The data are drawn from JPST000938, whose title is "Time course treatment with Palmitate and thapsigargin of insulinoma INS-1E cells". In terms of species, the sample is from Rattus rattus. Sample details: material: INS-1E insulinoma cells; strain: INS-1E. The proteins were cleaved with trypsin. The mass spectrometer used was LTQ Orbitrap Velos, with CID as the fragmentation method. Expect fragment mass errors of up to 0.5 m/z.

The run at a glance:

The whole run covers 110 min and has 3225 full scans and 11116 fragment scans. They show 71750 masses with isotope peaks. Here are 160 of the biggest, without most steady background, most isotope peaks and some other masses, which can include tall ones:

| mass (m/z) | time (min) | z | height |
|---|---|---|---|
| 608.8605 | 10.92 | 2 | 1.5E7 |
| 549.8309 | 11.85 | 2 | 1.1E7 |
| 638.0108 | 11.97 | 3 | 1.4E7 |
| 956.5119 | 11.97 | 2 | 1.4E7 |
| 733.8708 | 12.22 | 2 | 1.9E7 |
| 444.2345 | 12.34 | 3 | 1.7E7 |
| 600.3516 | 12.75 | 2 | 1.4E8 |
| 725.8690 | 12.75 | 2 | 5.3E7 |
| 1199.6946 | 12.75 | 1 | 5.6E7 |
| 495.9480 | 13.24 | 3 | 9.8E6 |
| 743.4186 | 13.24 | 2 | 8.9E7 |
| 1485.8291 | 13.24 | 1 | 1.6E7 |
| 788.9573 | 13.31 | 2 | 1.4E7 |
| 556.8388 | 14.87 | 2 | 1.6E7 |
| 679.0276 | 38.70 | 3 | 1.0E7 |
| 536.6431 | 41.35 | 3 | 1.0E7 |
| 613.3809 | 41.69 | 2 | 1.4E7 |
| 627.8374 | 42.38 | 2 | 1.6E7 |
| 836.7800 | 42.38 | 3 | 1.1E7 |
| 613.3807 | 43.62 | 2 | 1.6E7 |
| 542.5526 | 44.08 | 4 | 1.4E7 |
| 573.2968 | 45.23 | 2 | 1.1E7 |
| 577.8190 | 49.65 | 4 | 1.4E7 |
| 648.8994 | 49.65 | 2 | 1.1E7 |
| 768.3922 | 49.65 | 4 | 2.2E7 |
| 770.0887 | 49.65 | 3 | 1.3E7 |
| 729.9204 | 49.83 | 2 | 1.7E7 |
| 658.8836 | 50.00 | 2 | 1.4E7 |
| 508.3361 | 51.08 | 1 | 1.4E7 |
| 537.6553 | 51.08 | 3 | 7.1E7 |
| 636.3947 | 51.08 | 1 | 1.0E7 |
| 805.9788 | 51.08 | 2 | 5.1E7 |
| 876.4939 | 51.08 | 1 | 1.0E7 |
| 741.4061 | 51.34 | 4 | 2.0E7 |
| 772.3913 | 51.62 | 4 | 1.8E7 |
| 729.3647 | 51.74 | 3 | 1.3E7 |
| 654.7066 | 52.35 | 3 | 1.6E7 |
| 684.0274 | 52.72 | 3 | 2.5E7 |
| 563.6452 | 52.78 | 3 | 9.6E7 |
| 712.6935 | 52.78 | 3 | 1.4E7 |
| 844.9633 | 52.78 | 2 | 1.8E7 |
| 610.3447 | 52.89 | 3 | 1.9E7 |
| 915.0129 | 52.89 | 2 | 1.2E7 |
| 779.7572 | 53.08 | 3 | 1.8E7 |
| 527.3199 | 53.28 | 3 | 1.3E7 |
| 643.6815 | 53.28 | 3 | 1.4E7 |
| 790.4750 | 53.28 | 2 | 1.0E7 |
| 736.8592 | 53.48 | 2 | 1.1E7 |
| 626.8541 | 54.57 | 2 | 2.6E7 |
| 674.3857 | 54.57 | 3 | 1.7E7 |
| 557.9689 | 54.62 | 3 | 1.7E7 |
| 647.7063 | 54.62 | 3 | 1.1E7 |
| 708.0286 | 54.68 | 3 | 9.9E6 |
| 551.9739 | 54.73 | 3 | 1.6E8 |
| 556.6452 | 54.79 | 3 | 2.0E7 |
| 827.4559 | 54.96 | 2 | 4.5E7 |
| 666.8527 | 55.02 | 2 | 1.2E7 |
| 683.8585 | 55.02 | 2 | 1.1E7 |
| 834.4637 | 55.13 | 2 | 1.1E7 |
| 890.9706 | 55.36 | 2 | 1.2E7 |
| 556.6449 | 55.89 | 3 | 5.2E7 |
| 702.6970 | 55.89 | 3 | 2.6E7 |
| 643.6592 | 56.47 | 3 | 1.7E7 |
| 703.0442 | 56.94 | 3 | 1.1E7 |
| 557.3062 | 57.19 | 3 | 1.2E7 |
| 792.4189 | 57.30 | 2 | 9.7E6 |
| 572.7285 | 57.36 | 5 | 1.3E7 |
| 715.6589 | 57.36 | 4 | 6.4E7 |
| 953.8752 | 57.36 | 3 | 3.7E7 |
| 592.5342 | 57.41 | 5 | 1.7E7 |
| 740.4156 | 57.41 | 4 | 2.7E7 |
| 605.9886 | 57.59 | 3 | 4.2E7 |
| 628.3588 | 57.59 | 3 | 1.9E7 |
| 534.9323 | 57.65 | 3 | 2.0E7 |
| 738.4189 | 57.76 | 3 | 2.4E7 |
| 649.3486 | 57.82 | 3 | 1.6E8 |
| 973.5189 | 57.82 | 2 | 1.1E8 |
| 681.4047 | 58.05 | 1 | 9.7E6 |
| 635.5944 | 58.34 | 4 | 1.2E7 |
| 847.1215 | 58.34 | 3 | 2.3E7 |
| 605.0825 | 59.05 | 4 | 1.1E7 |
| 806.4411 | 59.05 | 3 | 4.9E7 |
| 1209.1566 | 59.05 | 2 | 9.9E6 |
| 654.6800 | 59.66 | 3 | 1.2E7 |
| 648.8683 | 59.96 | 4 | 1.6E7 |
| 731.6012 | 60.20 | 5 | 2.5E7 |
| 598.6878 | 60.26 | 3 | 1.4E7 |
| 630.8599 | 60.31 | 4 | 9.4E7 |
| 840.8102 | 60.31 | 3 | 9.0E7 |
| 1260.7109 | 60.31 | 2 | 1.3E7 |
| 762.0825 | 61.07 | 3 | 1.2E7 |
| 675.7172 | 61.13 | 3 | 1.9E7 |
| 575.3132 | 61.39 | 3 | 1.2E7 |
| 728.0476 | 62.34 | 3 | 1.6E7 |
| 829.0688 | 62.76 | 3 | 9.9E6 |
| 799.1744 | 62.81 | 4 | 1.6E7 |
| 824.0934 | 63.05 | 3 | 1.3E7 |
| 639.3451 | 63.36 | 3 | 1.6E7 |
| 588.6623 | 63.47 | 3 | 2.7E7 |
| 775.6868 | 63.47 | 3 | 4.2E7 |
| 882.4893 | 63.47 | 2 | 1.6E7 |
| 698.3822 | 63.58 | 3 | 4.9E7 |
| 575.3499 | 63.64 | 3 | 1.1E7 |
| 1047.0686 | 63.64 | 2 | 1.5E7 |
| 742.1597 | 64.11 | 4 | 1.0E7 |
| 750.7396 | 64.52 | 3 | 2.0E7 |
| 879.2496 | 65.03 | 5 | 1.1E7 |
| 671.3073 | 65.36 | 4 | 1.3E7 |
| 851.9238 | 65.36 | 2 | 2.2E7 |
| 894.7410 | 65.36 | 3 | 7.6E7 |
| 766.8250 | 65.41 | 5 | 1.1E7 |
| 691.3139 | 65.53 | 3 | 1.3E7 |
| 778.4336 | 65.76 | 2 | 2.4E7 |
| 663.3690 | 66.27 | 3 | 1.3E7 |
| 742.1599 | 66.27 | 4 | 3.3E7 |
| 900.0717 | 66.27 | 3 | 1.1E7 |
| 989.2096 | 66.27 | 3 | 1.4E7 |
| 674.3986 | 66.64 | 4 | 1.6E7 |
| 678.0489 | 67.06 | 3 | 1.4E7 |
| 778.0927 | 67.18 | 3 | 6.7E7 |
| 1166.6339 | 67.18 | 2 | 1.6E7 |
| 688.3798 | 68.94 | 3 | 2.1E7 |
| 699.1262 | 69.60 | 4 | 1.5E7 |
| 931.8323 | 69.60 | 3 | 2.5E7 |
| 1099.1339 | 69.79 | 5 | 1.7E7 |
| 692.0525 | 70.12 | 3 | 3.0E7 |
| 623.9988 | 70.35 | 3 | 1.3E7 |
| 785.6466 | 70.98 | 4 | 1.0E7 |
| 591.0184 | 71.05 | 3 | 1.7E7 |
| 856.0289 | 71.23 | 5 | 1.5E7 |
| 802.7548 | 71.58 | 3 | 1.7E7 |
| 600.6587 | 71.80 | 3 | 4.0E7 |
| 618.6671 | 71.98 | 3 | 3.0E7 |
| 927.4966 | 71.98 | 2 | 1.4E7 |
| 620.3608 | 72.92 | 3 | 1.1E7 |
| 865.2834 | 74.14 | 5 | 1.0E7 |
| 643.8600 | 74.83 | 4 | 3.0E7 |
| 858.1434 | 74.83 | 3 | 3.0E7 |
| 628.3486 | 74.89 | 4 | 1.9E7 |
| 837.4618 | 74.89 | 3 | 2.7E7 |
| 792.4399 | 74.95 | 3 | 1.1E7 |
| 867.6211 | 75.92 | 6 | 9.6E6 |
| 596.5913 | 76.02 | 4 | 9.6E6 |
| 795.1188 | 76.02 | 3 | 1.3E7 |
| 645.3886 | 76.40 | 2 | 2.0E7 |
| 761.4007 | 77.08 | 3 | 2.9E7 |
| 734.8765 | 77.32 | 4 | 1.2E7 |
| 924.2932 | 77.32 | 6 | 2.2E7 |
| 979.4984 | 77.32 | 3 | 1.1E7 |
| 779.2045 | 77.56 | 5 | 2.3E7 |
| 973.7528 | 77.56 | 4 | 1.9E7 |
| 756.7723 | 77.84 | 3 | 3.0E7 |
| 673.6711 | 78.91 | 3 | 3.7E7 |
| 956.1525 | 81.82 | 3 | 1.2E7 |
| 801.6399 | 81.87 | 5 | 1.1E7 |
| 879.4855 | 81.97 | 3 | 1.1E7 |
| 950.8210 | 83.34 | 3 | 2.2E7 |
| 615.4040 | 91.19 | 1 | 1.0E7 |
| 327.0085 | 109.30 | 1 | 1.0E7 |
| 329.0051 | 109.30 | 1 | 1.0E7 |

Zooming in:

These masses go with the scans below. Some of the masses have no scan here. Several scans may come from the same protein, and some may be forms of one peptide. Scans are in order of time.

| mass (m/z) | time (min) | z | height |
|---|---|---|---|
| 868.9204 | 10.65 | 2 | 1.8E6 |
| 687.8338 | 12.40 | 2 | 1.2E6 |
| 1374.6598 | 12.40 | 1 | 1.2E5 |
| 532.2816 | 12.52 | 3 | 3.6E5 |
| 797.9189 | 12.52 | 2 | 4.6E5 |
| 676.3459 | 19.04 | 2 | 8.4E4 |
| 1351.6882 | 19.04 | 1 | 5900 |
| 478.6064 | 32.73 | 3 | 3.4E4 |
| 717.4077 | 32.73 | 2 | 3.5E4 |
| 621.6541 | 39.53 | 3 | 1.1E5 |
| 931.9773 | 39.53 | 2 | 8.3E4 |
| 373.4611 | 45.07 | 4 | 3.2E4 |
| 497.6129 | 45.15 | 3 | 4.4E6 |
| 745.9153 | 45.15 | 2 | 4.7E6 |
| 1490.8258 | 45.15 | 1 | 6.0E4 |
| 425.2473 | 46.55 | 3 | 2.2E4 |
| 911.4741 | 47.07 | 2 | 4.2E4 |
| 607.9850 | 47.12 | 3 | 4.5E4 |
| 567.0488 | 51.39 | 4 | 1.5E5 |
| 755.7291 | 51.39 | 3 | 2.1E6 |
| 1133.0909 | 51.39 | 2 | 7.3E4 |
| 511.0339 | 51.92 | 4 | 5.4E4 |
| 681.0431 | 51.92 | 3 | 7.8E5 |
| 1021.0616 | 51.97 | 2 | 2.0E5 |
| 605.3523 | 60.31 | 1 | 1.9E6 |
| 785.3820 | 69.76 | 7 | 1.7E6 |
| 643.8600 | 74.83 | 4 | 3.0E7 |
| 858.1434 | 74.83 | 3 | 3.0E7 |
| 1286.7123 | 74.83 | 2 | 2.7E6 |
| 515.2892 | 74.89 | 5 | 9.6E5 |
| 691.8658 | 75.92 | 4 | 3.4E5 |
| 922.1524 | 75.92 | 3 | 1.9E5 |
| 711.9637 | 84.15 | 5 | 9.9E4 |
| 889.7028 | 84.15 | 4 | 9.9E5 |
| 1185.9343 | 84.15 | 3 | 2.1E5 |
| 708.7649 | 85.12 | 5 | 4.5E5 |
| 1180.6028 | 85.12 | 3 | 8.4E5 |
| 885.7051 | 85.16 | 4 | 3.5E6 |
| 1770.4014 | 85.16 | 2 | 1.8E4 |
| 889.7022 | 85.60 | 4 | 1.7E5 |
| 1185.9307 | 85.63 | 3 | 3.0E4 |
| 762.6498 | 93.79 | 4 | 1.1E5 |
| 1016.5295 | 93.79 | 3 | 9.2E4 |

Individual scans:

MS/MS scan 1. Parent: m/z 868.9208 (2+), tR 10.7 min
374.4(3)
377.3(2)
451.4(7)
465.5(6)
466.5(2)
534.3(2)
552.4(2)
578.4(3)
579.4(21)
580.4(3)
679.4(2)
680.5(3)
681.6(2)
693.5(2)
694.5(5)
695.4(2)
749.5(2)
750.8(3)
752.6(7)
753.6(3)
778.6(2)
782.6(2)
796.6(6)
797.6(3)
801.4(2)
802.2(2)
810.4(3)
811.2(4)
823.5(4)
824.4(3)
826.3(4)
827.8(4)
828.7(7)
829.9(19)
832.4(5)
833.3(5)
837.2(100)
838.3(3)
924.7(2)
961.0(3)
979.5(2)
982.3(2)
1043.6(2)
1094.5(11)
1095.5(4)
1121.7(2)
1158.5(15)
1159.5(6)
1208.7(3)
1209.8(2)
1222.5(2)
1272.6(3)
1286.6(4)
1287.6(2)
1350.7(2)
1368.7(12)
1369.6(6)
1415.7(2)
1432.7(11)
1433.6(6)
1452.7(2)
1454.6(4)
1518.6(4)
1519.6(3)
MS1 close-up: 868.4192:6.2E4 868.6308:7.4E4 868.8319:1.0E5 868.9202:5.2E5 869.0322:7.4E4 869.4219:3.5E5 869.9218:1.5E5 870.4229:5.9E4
Shortlist:
1) [iTRAQ8plex]-C[Carbamidomethyl]SM[Oxidation]NTEDGAK[iTRAQ8plex] - 99%
Protein: (E3-independent) E2 ubiquitin-conjugating enzyme (Ube2o, A0A8I6A0W6, Rattus norvegicus)
Assigned peaks:
y1 451.4
b2-H2O 534.3
b2 552.4
y3 579.4
y3 13C 580.4
y4 694.5
y4 13C 695.4
y5 823.5
y5 13C 824.4
b6 1043.6
b7 1158.5
b7 13C 1159.5
y9 1272.6
b9 1286.6
b9 13C 1287.6

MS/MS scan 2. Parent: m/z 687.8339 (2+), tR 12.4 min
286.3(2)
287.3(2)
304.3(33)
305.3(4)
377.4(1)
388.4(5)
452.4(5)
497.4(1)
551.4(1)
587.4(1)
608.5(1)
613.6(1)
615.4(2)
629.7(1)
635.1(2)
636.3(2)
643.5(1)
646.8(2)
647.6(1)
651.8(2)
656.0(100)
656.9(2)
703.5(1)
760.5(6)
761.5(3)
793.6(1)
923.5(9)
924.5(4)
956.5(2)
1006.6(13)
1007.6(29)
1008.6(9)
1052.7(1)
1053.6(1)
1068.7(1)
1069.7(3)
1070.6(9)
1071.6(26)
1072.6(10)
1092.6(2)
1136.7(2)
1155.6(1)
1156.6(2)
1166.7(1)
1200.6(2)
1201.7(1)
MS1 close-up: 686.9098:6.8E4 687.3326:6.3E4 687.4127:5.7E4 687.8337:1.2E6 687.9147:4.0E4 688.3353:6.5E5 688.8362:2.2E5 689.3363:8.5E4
Shortlist:
1) [iTRAQ8plex]-M[Oxidation]YGGQVDER - 99%
Protein: Serine/threonine-protein kinase SIK3 (Sik3, M0RD40, Rattus norvegicus)
Assigned peaks:
y2-NH3 287.3
y2 304.3
b1 452.4
y7 760.5
y7 13C 761.5
y8 923.5
y8 13C 924.5
b6 956.5
b7 1071.6
b7 13C 1072.6
b8 1200.6
b8 13C 1201.7

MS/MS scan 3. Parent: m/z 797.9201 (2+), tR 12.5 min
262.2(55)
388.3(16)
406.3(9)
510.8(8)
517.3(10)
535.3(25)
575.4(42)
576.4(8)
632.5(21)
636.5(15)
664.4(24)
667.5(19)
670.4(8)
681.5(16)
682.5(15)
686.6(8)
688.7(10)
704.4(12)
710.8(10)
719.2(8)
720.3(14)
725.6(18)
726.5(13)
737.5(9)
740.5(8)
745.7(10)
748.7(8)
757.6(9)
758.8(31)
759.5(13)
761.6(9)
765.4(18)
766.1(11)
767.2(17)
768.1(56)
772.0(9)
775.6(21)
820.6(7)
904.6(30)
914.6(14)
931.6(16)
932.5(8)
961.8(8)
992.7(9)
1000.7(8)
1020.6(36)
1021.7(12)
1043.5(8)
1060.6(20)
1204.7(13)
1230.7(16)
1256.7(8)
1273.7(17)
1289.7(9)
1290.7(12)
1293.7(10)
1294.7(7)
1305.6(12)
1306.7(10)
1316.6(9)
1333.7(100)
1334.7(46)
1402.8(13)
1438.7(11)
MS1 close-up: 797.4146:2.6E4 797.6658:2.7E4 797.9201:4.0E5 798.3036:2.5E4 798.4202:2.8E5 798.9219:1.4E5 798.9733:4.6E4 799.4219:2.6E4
Shortlist:
1) [iTRAQ8plex]-TEERAELAESR - 99%
Protein: Tropomyosin alpha-3 chain (Tpm3, Q63610, Rattus norvegicus)
Assigned peaks:
y2 262.2
y7^2 388.3
b1 406.3
b6^2 510.8
b2-H2O 517.3
b2 535.3
y5 575.4
y5 13C 576.4
a3 636.5
b3 664.4
b9^2 667.5
y6 704.4
b4 820.6
y8-NH3 914.6
y8 931.6
y8 13C 932.5
b6 1020.6
b6 13C 1021.7
y9-NH3 1043.5
y9 1060.6
b8 1204.7
b9-NH3 1316.6
b9 1333.7
b9 13C 1334.7
b10-H2O 1402.8

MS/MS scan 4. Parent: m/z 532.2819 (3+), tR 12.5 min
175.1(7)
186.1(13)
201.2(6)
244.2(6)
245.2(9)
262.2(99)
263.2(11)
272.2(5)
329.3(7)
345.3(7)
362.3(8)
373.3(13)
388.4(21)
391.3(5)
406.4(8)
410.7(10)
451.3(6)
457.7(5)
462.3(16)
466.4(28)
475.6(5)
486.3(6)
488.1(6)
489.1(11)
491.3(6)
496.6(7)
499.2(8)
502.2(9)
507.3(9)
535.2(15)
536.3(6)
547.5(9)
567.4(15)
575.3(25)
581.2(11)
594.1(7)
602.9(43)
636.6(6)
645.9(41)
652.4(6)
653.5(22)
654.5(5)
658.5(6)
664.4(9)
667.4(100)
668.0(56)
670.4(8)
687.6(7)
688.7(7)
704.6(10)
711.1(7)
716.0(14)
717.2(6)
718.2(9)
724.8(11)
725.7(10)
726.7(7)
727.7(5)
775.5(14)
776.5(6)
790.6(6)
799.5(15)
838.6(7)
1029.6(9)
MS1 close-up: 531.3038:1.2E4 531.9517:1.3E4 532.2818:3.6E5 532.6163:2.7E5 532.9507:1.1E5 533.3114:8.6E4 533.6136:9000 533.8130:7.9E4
Same neutral mass as scan 3, in a different charge state and at about the same time. The peaks in common include scan 3's b1, b3, b9^2, y2, y5, y6 and y7^2.
Shortlist:
1) [iTRAQ8plex]-TEERAELAESR - 99%
Protein: Tropomyosin alpha-3 chain (Tpm3, Q63610, Rattus norvegicus)
Assigned peaks:
y1 175.1
y2-H2O 244.2
y2-NH3 245.2
y2 262.2
y3-H2O 373.3
y7^2 388.4
y3 391.3
b1 406.4
b4^2 410.7
y4 462.3
y8^2 466.4
a2 507.3
b7^2 567.4
y5 575.3
b8^2 602.9
b9-H2O^2 658.5
b3 664.4
b9^2 667.4
y6 704.6
b10^2 711.1
y7 775.5
y7 13C 776.5

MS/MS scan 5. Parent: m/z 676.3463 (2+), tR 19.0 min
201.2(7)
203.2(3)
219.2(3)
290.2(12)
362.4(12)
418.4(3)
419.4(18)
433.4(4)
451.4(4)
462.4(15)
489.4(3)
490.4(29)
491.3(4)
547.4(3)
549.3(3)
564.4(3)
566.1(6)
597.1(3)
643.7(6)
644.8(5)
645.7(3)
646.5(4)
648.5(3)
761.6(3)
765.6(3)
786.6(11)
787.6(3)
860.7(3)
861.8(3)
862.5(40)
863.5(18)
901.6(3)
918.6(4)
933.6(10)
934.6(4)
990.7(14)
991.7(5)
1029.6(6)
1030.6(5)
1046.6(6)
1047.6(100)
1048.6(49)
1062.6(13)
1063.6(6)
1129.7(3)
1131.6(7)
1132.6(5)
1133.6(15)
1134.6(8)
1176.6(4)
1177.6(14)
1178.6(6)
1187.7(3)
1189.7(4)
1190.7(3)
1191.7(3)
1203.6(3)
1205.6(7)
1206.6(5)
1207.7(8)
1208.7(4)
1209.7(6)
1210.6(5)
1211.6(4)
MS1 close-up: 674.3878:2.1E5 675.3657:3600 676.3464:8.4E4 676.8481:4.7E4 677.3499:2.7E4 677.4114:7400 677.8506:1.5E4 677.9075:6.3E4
Shortlist:
1) [iTRAQ8plex]-GGAPAQFEDR - 99%
Protein: Death-inducer obliterator 1 (Dido1, A0A8I5ZXE0, Rattus norvegicus)
Assigned peaks:
y2 290.2
b1 362.4
b2 or y3 419.4
a3 462.4
b3 490.4
b3 13C 491.3
y4-NH3 549.3
y6 765.6
b6 786.6
b6 13C 787.6
y7 862.5
y7 13C 863.5
y8 or b7 933.6
y9 990.7
y9 13C 991.7
b8 1062.6
b8 13C 1063.6
b9 1177.6
b9 13C 1178.6

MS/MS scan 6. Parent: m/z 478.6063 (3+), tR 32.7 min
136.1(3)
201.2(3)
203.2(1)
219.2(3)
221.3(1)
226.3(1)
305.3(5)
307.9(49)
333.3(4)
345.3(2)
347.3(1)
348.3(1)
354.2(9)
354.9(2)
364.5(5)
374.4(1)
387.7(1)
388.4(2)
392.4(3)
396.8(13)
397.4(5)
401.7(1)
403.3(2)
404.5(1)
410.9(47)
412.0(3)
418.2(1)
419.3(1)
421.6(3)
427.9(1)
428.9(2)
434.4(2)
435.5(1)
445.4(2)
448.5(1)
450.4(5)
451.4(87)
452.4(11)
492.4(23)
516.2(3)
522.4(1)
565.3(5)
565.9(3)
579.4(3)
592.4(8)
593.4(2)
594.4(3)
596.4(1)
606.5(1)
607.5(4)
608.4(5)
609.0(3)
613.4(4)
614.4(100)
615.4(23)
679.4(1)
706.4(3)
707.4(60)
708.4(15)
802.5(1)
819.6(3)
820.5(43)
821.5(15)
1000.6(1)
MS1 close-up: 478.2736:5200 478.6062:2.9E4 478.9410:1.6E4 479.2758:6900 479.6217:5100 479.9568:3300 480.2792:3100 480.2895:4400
Shortlist:
1) [iTRAQ8plex]-SAEDIYK[iTRAQ8plex] - 99%
Protein: Uncharacterized protein RGD1305828_predicted (Dpy19l4, A6JFT1, Rattus norvegicus)
Assigned peaks:
imm. Y 136.1
y2^2 307.9
b4^2 354.2
b1 392.4
b5^2 410.9
b2-H2O 445.4
y1 451.4
y1 13C 452.4
b6^2 492.4
b3 592.4
b3 13C 593.4
y2 614.4
y2 13C 615.4
b4 707.4
b4 13C 708.4
b5 820.5
b5 13C 821.5

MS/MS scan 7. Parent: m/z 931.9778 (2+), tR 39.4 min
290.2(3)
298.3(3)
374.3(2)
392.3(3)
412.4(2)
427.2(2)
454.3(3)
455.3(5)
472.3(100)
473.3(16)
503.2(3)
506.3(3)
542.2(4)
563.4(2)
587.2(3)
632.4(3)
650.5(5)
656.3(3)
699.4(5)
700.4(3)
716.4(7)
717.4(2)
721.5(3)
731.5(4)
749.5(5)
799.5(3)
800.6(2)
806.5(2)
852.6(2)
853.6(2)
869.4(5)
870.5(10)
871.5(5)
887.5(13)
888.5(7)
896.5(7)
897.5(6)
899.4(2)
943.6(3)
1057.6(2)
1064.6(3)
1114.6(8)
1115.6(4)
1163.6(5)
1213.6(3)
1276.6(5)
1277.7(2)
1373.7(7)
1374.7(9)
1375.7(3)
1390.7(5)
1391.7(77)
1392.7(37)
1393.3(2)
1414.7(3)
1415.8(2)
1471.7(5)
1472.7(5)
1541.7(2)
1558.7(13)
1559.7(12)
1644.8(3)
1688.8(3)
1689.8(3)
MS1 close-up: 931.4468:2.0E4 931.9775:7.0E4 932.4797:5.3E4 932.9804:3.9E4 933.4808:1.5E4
Shortlist:
1) [iTRAQ8plex]-SGGGSVGNGSVLDPAER - 99%
Protein: Plectin (Plec, A0ABK0KYZ1, Rattus norvegicus)
Assigned peaks:
b1 392.3
y4-H2O 454.3
y4-NH3 455.3
y4 472.3
y4 13C 473.3
b3 506.3
b4 563.4
y5 587.2
b5-H2O 632.4
b5 650.5
y6 700.4
a6 721.5
b6-H2O 731.5
b6 749.5
y7 799.5
b7 806.5
y8-NH3 869.4
y9 943.6
y10 1057.6
b10 1064.6
y11 1114.6
y11 13C 1115.6
b11 1163.6
y12 1213.6
b12 1276.6
b12 13C 1277.7
b13-H2O 1373.7
b13-NH3 1374.7
b13-NH3 13C 1375.7
b13 1391.7
b13 13C 1392.7
y15 1414.7
y15 13C 1415.8
b16 1688.8
b16 13C 1689.8

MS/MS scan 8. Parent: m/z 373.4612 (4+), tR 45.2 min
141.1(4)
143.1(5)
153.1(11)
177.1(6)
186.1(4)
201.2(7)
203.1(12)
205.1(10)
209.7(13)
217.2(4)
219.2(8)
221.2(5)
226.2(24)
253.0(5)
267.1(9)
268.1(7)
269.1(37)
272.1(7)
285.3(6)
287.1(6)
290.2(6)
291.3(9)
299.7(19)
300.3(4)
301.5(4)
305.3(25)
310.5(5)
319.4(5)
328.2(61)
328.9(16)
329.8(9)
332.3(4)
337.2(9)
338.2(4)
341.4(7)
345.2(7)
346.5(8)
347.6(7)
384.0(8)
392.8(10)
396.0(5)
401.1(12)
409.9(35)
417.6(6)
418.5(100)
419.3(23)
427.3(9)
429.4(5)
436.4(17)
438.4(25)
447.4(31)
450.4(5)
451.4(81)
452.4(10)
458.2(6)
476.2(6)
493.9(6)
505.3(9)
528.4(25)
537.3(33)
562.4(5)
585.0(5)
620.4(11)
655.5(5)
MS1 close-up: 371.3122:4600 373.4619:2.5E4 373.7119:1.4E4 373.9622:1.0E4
Shortlist:
1) [iTRAQ8plex]-ISDSEGFK[iTRAQ8plex] - 99%
Protein: Splicing factor proline and glutamine rich (Sfpq, A0ABZ3NND6, Rattus norvegicus)
Assigned peaks:
y3^2 328.2
y4^2 392.8
b5-H2O^2 409.9
b1 418.5
b1 13C 419.3
y5^2 436.4
b6-H2O^2 438.4
b6^2 447.4
y1 451.4
y1 13C 452.4
y6^2 493.9
b2 505.3
y7^2 537.3
b3 620.4
y3 655.5

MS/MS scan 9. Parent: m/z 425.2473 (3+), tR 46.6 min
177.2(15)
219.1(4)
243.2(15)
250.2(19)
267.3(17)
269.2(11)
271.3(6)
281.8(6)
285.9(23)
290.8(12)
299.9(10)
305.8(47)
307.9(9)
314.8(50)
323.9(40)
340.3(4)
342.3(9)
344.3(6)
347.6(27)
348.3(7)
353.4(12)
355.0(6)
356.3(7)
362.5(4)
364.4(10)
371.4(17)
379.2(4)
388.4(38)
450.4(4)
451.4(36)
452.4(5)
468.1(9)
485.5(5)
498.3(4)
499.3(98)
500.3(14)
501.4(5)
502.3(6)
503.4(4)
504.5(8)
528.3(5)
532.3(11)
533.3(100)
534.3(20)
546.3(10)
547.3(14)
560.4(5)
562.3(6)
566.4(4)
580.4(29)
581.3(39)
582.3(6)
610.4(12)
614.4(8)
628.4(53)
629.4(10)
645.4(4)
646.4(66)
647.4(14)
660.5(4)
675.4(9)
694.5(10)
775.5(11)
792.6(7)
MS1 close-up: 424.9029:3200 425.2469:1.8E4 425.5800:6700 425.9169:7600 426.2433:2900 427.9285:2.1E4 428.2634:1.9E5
Shortlist:
1) [iTRAQ8plex]-RGQEAGPVR - 40%
2) other - 60%
Protein: GMP synthase (glutamine-hydrolyzing) (Gmps, A0A096MJ75, Rattus norvegicus), if the peptide is right
Assigned peaks:
y5^2 250.2
y6^2 314.8
b3^2 323.9
y3 371.4
b4^2 388.4
y5 499.3
y5 13C 500.3
y6 628.4
y6 13C 629.4
b3 646.4
b3 13C 647.4
b4 775.5

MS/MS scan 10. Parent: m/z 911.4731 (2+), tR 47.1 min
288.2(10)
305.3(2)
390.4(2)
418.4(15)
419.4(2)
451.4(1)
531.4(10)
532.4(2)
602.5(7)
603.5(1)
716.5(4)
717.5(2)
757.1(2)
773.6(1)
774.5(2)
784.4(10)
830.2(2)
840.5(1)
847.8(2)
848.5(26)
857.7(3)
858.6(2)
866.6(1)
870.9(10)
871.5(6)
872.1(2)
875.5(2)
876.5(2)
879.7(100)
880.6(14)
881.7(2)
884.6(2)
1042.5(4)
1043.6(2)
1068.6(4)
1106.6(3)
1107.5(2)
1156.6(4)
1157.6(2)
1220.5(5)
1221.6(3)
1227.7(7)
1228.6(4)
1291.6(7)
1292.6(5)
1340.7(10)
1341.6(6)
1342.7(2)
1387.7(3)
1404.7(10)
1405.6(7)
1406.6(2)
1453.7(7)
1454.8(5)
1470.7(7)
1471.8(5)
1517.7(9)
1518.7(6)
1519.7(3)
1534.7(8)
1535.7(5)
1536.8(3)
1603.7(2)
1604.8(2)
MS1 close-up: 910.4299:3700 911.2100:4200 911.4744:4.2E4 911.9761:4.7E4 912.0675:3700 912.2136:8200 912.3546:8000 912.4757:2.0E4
Shortlist:
1) [iTRAQ8plex]-ILANGQM[Oxidation]NEQDIR - 99%
Protein: Dual specificity mitogen-activated protein kinase kinase 5 (Map2k5, Q62862, Rattus norvegicus)
Assigned peaks:
y2 288.2
a1 390.4
b1 418.4
b1 13C 419.4
b2 or y4 531.4
b3 602.5
b3 13C 603.5
b4 716.5
b4 13C 717.5
y6 774.5
y9 1106.6
y9 13C 1107.5
y10 1220.5
y10 13C 1221.6
y12-NH3 1387.7
y12 1404.7
y12 13C 1405.6
b11-NH3 1517.7
b11-NH3 13C 1518.7
b11 1534.7
b11 13C 1535.7

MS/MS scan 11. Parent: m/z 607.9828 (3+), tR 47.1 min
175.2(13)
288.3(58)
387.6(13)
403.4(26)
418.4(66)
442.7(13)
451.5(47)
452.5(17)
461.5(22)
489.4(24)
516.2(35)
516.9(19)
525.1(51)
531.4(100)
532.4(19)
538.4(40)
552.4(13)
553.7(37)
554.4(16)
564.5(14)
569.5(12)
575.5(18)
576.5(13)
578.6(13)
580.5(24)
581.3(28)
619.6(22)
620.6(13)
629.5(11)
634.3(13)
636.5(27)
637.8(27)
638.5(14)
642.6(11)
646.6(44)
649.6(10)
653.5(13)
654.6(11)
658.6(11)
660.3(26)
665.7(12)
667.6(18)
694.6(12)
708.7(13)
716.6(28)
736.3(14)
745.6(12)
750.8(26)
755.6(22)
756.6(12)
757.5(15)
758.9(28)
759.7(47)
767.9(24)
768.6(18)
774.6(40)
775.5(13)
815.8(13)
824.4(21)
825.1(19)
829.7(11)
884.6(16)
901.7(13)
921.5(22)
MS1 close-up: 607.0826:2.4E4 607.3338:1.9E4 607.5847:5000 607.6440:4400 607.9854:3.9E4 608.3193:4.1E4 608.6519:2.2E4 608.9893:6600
Same neutral mass as scan 10, in a different charge state and at about the same time. Shared peaks include scan 10's b1, b4, y2 and y6.
Shortlist:
1) [iTRAQ8plex]-ILANGQM[Oxidation]NEQDIR - 99%
Protein: Dual specificity mitogen-activated protein kinase kinase 5 (Map2k5, Q62862, Rattus norvegicus)
Assigned peaks:
y1 175.2
y2 288.3
y3 403.4
b1 418.4
b6^2 451.5
y7^2 461.5
b7^2 525.1
y4 531.4
y4 13C 532.4
y9^2 553.7
b9^2 or y11^2 646.6
y5 660.3
b4 716.6
a5 745.6
b5-H2O 755.6
b11^2 767.9
y6 774.6
y6 13C 775.5
b6 901.7
y7 921.5

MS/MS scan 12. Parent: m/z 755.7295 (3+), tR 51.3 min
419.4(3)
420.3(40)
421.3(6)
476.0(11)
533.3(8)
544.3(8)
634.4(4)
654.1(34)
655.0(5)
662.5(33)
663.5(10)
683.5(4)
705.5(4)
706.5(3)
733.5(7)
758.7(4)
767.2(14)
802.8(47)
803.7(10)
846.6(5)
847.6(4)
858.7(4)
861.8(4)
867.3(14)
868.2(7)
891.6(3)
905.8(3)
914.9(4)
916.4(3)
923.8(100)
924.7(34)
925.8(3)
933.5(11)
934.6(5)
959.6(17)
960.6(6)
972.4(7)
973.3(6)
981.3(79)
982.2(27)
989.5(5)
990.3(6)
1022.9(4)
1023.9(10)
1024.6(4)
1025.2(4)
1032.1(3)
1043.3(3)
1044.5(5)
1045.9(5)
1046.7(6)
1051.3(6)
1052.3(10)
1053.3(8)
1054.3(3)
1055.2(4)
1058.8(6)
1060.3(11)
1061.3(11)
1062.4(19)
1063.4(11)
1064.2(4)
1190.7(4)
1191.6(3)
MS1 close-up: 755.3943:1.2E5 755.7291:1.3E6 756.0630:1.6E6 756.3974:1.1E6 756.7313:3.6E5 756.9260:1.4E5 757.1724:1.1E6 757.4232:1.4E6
Shortlist:
1) [iTRAQ8plex]-DLEAPEVQESYRQQLR - 99%
Protein: Large proline-rich protein BAG6 (Bag6, Q6MG49, Rattus norvegicus)
Assigned peaks:
b1 420.3
b1 13C 421.3
y7^2 476.0
b2 533.3
y4 544.3
a3 634.4
y10^2 654.1
b3 662.5
b3 13C 663.5
b4 733.5
y12^2 767.2
y13^2 802.8
y14^2 867.3
y15^2 923.8
y7-NH3 933.5
y7-NH3 13C 934.6
b6 959.6
b6 13C 960.6

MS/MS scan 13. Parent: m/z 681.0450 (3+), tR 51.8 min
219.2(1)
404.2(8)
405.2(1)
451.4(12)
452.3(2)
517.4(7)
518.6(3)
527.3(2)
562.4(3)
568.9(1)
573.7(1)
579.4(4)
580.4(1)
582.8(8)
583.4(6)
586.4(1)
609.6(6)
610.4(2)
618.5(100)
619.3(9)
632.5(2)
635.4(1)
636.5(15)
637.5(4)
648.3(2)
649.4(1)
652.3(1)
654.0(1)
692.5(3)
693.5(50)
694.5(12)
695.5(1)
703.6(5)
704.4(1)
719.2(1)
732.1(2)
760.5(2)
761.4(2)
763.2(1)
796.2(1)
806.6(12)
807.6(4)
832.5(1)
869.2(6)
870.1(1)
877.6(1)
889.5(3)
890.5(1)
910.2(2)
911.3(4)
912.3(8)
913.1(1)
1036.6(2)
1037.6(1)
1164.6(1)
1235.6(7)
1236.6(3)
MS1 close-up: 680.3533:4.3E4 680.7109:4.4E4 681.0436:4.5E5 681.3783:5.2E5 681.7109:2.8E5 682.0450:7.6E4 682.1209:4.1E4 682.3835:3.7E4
Shortlist:
1) [iTRAQ8plex]-VIDQEM[Oxidation]QAIGGQK[iTRAQ8plex] - 99%
Protein: Probable proline--tRNA ligase, mitochondrial (Pars2, Q5M7W7, Rattus norvegicus)
Assigned peaks:
y1 451.4
y1 13C 452.3
b2 517.4
b2 13C 518.6
y2-NH3 562.4
y2 579.4
y2 13C 580.4
b7^2 582.8
b8-H2O^2 609.6
b8^2 618.5
b3 632.5
y3 636.5
y3 13C 637.5
y4 693.5
y4 13C 694.5
b10^2 703.6
y5 806.6
y5 13C 807.6
y6 877.6
b5 889.5
b5 13C 890.5
b6 1036.6
b6 13C 1037.6
b7 1164.6
b8 1235.6
b8 13C 1236.6

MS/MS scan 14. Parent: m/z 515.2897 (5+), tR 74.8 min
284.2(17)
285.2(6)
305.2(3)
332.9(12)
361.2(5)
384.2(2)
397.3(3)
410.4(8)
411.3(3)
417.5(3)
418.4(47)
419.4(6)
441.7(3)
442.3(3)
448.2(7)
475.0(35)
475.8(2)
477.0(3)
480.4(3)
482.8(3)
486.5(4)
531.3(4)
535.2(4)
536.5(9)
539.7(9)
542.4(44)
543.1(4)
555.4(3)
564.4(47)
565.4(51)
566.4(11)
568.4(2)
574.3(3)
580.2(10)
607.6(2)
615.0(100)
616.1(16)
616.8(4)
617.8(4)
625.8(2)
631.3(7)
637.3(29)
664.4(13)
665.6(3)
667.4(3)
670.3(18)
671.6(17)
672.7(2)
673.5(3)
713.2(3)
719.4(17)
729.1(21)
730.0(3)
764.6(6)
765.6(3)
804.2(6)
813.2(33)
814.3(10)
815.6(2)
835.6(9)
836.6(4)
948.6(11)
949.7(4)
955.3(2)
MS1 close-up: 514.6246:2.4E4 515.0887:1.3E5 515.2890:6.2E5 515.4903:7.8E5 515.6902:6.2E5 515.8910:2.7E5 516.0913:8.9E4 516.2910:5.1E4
Shortlist:
1) [iTRAQ8plex]-LFVGNLPADITEDEFK[iTRAQ8plex]R - 99%
Protein: Splicing factor proline and glutamine rich (Sfpq, A0ABZ3NND6, Rattus norvegicus)
Assigned peaks:
b3^2 332.9
b1 418.4
b1 13C 419.4
b6^2 475.0
y11^3 542.4
y6^2 564.4
b2 565.4
b2 13C 566.4
y12^3 580.2
y7^2 615.0
y14^3 637.3
y15^3 670.3
y8^2 671.6
y16^3 719.4
y9^2 729.1
y10^2 764.6
y11^2 813.2
b5 835.6
b6 948.6
b6 13C 949.7
y14^2 955.3

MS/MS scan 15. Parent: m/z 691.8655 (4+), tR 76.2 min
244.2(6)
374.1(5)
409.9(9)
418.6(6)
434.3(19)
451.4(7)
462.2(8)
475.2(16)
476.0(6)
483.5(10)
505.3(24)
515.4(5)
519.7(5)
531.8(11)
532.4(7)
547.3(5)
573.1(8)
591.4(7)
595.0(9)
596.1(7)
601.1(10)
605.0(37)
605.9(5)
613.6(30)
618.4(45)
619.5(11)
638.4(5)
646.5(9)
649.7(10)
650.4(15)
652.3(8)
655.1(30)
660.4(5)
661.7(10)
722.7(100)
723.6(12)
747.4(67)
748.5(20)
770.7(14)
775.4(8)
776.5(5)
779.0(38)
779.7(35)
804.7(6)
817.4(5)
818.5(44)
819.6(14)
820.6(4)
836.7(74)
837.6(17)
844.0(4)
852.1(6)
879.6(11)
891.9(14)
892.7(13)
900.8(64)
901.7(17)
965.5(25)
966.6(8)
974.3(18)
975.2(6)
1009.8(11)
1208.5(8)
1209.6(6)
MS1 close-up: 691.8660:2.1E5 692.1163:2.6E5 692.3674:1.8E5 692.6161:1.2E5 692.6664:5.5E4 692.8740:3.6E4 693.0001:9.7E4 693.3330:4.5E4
Shortlist:
1) [iTRAQ8plex]-EALEAM[Oxidation]QDLAM[Oxidation]YINEVK[iTRAQ8plex]R - 99%
Protein: Vav guanine nucleotide exchange factor 2 (Vav2, A0ABK0LN59, Rattus norvegicus)
Assigned peaks:
b1 434.3
b6^2 483.5
b2 505.3
y10^3 519.7
y6^2 531.8
b7^2 547.3
y12^3 601.1
b8^2 605.0
y7^2 613.6
b3 618.4
b3 13C 619.5
y13^3 649.7
b9-H2O^2 652.3
b9^2 661.7
y9^2 722.7
b4 747.4
b4 13C 748.5
b11^2 or y10-NH3^2 770.7
y10^2 779.0
b5 818.5
b5 13C 819.6
y11^2 836.7
b12^2 852.1
y12^2 900.8
b6 or b14^2 965.5
y13^2 974.3
y14^2 1009.8
b8 1208.5
b8 13C 1209.6

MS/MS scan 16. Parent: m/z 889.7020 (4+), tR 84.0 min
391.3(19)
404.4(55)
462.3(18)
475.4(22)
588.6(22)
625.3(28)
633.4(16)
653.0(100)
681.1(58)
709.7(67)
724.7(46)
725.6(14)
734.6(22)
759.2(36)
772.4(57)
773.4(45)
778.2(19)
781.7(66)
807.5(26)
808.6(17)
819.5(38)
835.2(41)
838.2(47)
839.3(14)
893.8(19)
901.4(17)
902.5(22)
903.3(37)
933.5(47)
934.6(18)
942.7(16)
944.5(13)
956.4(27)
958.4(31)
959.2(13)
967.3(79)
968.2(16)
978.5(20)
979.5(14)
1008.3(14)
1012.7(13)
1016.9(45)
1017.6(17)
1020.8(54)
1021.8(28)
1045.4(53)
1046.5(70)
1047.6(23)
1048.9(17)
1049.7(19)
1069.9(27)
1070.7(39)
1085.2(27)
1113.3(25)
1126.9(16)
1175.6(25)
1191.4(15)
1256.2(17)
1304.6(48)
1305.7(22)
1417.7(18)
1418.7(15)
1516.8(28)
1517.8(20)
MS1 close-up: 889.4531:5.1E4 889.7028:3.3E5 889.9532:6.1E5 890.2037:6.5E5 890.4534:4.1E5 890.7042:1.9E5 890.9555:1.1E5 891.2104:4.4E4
Shortlist:
1) [iTRAQ8plex]-VAGTGEGGLEELVEELNSGK[iTRAQ8plex]VM[Dioxidation]YAFC[Carbamidomethyl]R - 85%
2) other - 15%
Protein: Drebrin-like protein (Dbnl, Q9JHL4, Rattus norvegicus)
Assigned peaks:
b1 404.4
b2 475.4
b4 633.4
y14^3 681.1
y9^2 734.6
b13^2 759.2
y10^2 778.2
b6 819.5
y11^2 835.2
b8 933.5
b8 13C 934.6
b16^2 944.5
y13^2 or y22^3 956.4
y7 978.5
y7 13C 979.5
y14^2 1020.8
b18^2 1045.4
b9 1046.5
b9 13C 1047.6
y15^2 1069.9
y16^2 1126.9
b10 1175.6
y17^2 1191.4
b11 1304.6
b11 13C 1305.7
b12 1417.7
b12 13C 1418.7
b13 1516.8
b13 13C 1517.8

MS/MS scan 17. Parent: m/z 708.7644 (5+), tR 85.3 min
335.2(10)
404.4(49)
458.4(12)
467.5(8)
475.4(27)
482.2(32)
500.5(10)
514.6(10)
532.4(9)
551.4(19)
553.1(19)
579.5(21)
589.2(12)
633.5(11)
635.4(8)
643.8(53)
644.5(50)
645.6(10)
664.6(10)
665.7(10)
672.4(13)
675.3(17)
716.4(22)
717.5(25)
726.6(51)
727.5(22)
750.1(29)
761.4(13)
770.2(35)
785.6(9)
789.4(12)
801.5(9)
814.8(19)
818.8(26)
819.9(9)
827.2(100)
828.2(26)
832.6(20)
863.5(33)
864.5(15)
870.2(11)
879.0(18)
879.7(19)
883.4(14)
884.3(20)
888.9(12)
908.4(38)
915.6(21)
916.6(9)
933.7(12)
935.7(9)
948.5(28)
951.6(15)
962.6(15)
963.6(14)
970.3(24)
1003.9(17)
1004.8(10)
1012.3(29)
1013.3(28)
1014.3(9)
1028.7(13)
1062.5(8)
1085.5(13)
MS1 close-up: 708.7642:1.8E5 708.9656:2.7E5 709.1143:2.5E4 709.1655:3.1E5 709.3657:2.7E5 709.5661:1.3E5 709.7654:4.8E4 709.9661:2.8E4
Compared with scan 16, the neutral mass is about 15.99 Da lighter. Shared peaks include scan 16's b1, b2, b4 and b8. Moved by the same mass, divided by the ion's charge: scan 16's y7 to 962.6, y9^2 to 726.6, y10^2 to 770.2, y11^2 to 827.2.
Shortlist:
1) [iTRAQ8plex]-VAGTGEGGLEELVEELNSGK[iTRAQ8plex]VM[Oxidation]YAFC[Carbamidomethyl]R - 99%
Protein: Drebrin-like protein (Dbnl, Q9JHL4, Rattus norvegicus)
Assigned peaks:
y2 335.2
b1 404.4
b8^2 467.5
b2 475.4
y3 482.2
b3 532.4
b4 633.5
b5-H2O 672.4
y5 716.4
y9^2 726.6
y10^2 770.2
b6-H2O 801.5
y11^2 827.2
y6 863.5
y6 13C 864.5
b8-H2O 915.6
b8-H2O 13C 916.6
b8 933.7
y7 962.6
b9-H2O 1028.7

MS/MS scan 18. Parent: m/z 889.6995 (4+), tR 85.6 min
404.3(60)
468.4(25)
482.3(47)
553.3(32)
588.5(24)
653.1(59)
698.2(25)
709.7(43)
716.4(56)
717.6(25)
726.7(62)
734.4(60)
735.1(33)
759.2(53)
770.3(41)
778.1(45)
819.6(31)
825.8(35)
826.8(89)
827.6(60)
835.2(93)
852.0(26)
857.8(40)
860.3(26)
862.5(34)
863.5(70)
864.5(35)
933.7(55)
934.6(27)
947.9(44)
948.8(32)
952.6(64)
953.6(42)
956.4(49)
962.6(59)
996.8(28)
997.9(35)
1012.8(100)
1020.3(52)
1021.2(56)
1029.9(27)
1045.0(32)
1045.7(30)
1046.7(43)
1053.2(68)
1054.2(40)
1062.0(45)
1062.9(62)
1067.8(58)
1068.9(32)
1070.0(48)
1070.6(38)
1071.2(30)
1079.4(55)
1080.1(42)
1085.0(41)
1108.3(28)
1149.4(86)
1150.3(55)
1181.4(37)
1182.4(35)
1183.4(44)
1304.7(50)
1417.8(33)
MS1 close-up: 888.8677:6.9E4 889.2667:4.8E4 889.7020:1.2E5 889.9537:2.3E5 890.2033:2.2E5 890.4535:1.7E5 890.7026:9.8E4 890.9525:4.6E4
Same precursor as scan 16, but 2 min later. Recurring here: scan 16's b6, b8, b9, b11, b12, b13^2, b18^2 and y15^2.
Shortlist:
1) [iTRAQ8plex]-VAGTGEGGLEELVEELNSGK[iTRAQ8plex]VM[Dioxidation]YAFC[Carbamidomethyl]R - 90%
Protein: Drebrin-like protein (Dbnl, Q9JHL4, Rattus norvegicus)
Assigned peaks:
b1 404.3
y3 482.3
y4 553.3
b10^2 588.5
y5-H2O 698.2
y5 716.4
y5 13C 717.6
b13^2 759.2
b6 819.6
b8 933.7
b8 13C 934.6
y13^2 or y22^3 956.4
b18^2 1045.0
b9 1046.7
y15^2 1070.0
b11 1304.7
b12 1417.8

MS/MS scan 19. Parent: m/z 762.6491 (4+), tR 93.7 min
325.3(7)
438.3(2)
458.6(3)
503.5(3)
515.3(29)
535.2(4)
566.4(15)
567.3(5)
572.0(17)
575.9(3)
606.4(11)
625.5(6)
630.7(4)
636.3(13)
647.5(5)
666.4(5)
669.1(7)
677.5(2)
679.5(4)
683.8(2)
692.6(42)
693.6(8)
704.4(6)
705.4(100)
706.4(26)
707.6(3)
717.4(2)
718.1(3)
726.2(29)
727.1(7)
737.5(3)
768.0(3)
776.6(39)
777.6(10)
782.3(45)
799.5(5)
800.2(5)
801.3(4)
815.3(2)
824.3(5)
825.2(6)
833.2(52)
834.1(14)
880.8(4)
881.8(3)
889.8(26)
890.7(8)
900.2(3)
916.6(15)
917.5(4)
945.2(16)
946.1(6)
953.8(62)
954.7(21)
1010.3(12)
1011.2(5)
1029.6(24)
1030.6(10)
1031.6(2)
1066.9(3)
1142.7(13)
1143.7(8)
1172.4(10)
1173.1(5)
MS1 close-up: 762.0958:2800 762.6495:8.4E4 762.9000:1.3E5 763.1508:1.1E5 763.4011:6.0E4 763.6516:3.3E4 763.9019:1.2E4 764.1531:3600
Shortlist:
1) [iTRAQ8plex]-DDAVPNLIQLITNSVEM[Oxidation]HAYTVQR - 99%
Protein: AP-1 complex subunit gamma (Ap1g1, A0A8I5Y697, Rattus norvegicus)
Assigned peaks:
y4 503.5
b7^2 515.3
b8^2 572.0
y9^2 575.9
b3 606.4
y5 666.4
b10^2 692.6
b4 705.4
b4 13C 706.4
y12^2 726.2
y6 737.5
y13^2 776.6
b12^2 799.5
y14^2 833.2
y15^2 889.8
b14^2 900.2
b6 916.6
b6 13C 917.5
y16^2 953.8
y17^2 1010.3
b7 1029.6
b7 13C 1030.6
b8 1142.7
b8 13C 1143.7
y20^2 1172.4

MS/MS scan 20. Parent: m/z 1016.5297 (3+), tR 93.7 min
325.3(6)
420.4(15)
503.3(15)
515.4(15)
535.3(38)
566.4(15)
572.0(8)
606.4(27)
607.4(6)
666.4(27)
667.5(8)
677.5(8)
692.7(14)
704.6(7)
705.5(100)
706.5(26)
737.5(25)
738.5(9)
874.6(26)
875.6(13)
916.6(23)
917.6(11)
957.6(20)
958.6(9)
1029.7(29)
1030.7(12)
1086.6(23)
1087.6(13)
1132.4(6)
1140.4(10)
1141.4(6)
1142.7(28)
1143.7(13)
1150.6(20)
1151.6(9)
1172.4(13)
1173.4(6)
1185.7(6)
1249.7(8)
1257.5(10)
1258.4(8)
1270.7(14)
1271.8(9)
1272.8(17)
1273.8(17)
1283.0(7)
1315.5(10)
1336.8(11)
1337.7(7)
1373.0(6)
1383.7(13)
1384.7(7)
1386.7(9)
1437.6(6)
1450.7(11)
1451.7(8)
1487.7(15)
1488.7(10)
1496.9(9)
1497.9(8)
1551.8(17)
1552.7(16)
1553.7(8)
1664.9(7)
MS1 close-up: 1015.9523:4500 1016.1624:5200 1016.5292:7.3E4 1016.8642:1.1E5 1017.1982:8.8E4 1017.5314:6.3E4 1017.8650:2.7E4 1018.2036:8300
Same neutral mass as scan 19, in a different charge state and at about the same time. The peaks in common include scan 19's b7^2, b8, b8^2, b10^2, y4, y5, y6 and y20^2.
Shortlist:
1) [iTRAQ8plex]-DDAVPNLIQLITNSVEM[Oxidation]HAYTVQR - 99%
Protein: AP-1 complex subunit gamma (Ap1g1, A0A8I5Y697, Rattus norvegicus)
Assigned peaks:
b1 420.4
y4 503.3
b7^2 515.4
b2 535.3
b8^2 572.0
b3 606.4
b3 13C 607.4
y5 666.4
y5 13C 667.5
a4 677.5
b10^2 692.7
b4 705.5
b4 13C 706.5
y6 737.5
y6 13C 738.5
y7 874.6
y7 13C 875.6
b6 916.6
b6 13C 917.6
b7 1029.7
b7 13C 1030.7
b8 1142.7
b8 13C 1143.7
y9 1150.6
y9 13C 1151.6
y20^2 1172.4
y10 1249.7
y22^2 1257.5
b9 1270.7
b9 13C 1271.8
y11 1336.8
y11 13C 1337.7
b10 1383.7
b10 13C 1384.7
b23^2 1437.6
y12 1450.7
y12 13C 1451.7
b11 1496.9
b11 13C 1497.9
y13 1551.8
y13 13C 1552.7
y14 1664.9

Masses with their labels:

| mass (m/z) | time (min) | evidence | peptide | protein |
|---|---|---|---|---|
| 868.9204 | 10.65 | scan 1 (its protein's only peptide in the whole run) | [iTRAQ8plex]-C[Carbamidomethyl]SM[Oxidation]NTEDGAK[iTRAQ8plex] | Ube2o (rests on one peptide) |
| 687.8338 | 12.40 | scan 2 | [iTRAQ8plex]-M[Oxidation]YGGQVDER | Sik3 |
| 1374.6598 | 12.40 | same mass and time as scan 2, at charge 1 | [iTRAQ8plex]-M[Oxidation]YGGQVDER | Sik3 |
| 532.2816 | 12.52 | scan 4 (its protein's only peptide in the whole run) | [iTRAQ8plex]-TEERAELAESR | Tpm3 (rests on one peptide) |
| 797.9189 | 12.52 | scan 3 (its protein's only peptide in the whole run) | [iTRAQ8plex]-TEERAELAESR | Tpm3 (rests on one peptide) |
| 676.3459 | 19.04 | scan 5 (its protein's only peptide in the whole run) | [iTRAQ8plex]-GGAPAQFEDR | Dido1 (rests on one peptide) |
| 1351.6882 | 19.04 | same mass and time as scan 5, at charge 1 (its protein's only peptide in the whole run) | [iTRAQ8plex]-GGAPAQFEDR | Dido1 (rests on one peptide) |
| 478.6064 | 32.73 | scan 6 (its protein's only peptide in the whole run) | [iTRAQ8plex]-SAEDIYK[iTRAQ8plex] | Dpy19l4 (rests on one peptide) |
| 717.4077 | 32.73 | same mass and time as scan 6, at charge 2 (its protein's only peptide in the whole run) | [iTRAQ8plex]-SAEDIYK[iTRAQ8plex] | Dpy19l4 (rests on one peptide) |
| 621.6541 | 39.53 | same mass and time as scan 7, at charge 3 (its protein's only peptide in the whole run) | [iTRAQ8plex]-SGGGSVGNGSVLDPAER | Plec (rests on one peptide) |
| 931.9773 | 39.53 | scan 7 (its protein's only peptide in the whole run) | [iTRAQ8plex]-SGGGSVGNGSVLDPAER | Plec (rests on one peptide) |
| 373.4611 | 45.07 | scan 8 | [iTRAQ8plex]-ISDSEGFK[iTRAQ8plex] | Sfpq |
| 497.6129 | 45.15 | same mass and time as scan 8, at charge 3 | [iTRAQ8plex]-ISDSEGFK[iTRAQ8plex] | Sfpq |
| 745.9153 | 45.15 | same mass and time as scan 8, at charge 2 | [iTRAQ8plex]-ISDSEGFK[iTRAQ8plex] | Sfpq |
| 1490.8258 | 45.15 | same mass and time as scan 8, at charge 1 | [iTRAQ8plex]-ISDSEGFK[iTRAQ8plex] | Sfpq |
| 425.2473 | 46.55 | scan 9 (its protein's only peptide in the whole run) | [iTRAQ8plex]-RGQEAGPVR (only a guess) | Gmps, if the peptide is right (rests on one peptide) |
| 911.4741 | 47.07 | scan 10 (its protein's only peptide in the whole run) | [iTRAQ8plex]-ILANGQM[Oxidation]NEQDIR | Map2k5 (rests on one peptide) |
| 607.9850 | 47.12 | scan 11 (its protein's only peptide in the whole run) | [iTRAQ8plex]-ILANGQM[Oxidation]NEQDIR | Map2k5 (rests on one peptide) |
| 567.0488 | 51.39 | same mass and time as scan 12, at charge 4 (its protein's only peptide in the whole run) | [iTRAQ8plex]-DLEAPEVQESYRQQLR | Bag6 (rests on one peptide) |
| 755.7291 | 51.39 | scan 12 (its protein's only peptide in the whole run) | [iTRAQ8plex]-DLEAPEVQESYRQQLR | Bag6 (rests on one peptide) |
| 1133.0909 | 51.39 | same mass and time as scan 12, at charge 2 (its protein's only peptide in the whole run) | [iTRAQ8plex]-DLEAPEVQESYRQQLR | Bag6 (rests on one peptide) |
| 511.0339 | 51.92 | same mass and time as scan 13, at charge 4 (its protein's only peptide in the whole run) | [iTRAQ8plex]-VIDQEM[Oxidation]QAIGGQK[iTRAQ8plex] | Pars2 (rests on one peptide) |
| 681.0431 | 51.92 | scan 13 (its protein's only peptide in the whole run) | [iTRAQ8plex]-VIDQEM[Oxidation]QAIGGQK[iTRAQ8plex] | Pars2 (rests on one peptide) |
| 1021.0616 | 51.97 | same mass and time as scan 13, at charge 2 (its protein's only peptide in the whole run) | [iTRAQ8plex]-VIDQEM[Oxidation]QAIGGQK[iTRAQ8plex] | Pars2 (rests on one peptide) |
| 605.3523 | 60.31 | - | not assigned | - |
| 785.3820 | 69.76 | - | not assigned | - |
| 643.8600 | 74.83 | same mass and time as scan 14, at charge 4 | [iTRAQ8plex]-LFVGNLPADITEDEFK[iTRAQ8plex]R | Sfpq |
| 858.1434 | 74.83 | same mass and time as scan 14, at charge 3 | [iTRAQ8plex]-LFVGNLPADITEDEFK[iTRAQ8plex]R | Sfpq |
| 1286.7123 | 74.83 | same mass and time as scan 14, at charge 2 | [iTRAQ8plex]-LFVGNLPADITEDEFK[iTRAQ8plex]R | Sfpq |
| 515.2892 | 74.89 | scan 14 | [iTRAQ8plex]-LFVGNLPADITEDEFK[iTRAQ8plex]R | Sfpq |
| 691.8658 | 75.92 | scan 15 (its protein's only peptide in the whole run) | [iTRAQ8plex]-EALEAM[Oxidation]QDLAM[Oxidation]YINEVK[iTRAQ8plex]R | Vav2 (rests on one peptide) |
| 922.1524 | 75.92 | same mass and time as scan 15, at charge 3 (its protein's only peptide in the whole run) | [iTRAQ8plex]-EALEAM[Oxidation]QDLAM[Oxidation]YINEVK[iTRAQ8plex]R | Vav2 (rests on one peptide) |
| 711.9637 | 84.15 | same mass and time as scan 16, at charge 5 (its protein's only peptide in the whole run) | [iTRAQ8plex]-VAGTGEGGLEELVEELNSGK[iTRAQ8plex]VM[Dioxidation]YAFC[Carbamidomethyl]R | Dbnl (rests on one peptide) |
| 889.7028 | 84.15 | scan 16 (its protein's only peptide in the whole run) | [iTRAQ8plex]-VAGTGEGGLEELVEELNSGK[iTRAQ8plex]VM[Dioxidation]YAFC[Carbamidomethyl]R | Dbnl (rests on one peptide) |
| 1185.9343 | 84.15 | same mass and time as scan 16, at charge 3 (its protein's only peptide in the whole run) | [iTRAQ8plex]-VAGTGEGGLEELVEELNSGK[iTRAQ8plex]VM[Dioxidation]YAFC[Carbamidomethyl]R | Dbnl (rests on one peptide) |
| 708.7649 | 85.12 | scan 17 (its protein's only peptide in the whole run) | [iTRAQ8plex]-VAGTGEGGLEELVEELNSGK[iTRAQ8plex]VM[Oxidation]YAFC[Carbamidomethyl]R | Dbnl (rests on one peptide) |
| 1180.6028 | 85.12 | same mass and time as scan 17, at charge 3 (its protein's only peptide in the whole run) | [iTRAQ8plex]-VAGTGEGGLEELVEELNSGK[iTRAQ8plex]VM[Oxidation]YAFC[Carbamidomethyl]R | Dbnl (rests on one peptide) |
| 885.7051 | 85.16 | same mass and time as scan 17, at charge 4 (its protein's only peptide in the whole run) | [iTRAQ8plex]-VAGTGEGGLEELVEELNSGK[iTRAQ8plex]VM[Oxidation]YAFC[Carbamidomethyl]R | Dbnl (rests on one peptide) |
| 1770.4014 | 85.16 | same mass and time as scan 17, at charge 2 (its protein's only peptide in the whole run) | [iTRAQ8plex]-VAGTGEGGLEELVEELNSGK[iTRAQ8plex]VM[Oxidation]YAFC[Carbamidomethyl]R | Dbnl (rests on one peptide) |
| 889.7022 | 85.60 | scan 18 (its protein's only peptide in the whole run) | [iTRAQ8plex]-VAGTGEGGLEELVEELNSGK[iTRAQ8plex]VM[Dioxidation]YAFC[Carbamidomethyl]R | Dbnl (rests on one peptide) |
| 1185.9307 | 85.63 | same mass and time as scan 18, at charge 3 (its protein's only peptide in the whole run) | [iTRAQ8plex]-VAGTGEGGLEELVEELNSGK[iTRAQ8plex]VM[Dioxidation]YAFC[Carbamidomethyl]R | Dbnl (rests on one peptide) |
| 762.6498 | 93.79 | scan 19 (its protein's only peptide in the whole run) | [iTRAQ8plex]-DDAVPNLIQLITNSVEM[Oxidation]HAYTVQR | Ap1g1 (rests on one peptide) |
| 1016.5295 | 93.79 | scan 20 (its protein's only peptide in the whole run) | [iTRAQ8plex]-DDAVPNLIQLITNSVEM[Oxidation]HAYTVQR | Ap1g1 (rests on one peptide) |

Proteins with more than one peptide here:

- Scans 8 and 14: 2 peptides of Splicing factor proline and glutamine rich (Sfpq, A0ABZ3NND6, Rattus norvegicus). These scans cover residues 285-292 and 312-328 of its 720 residues.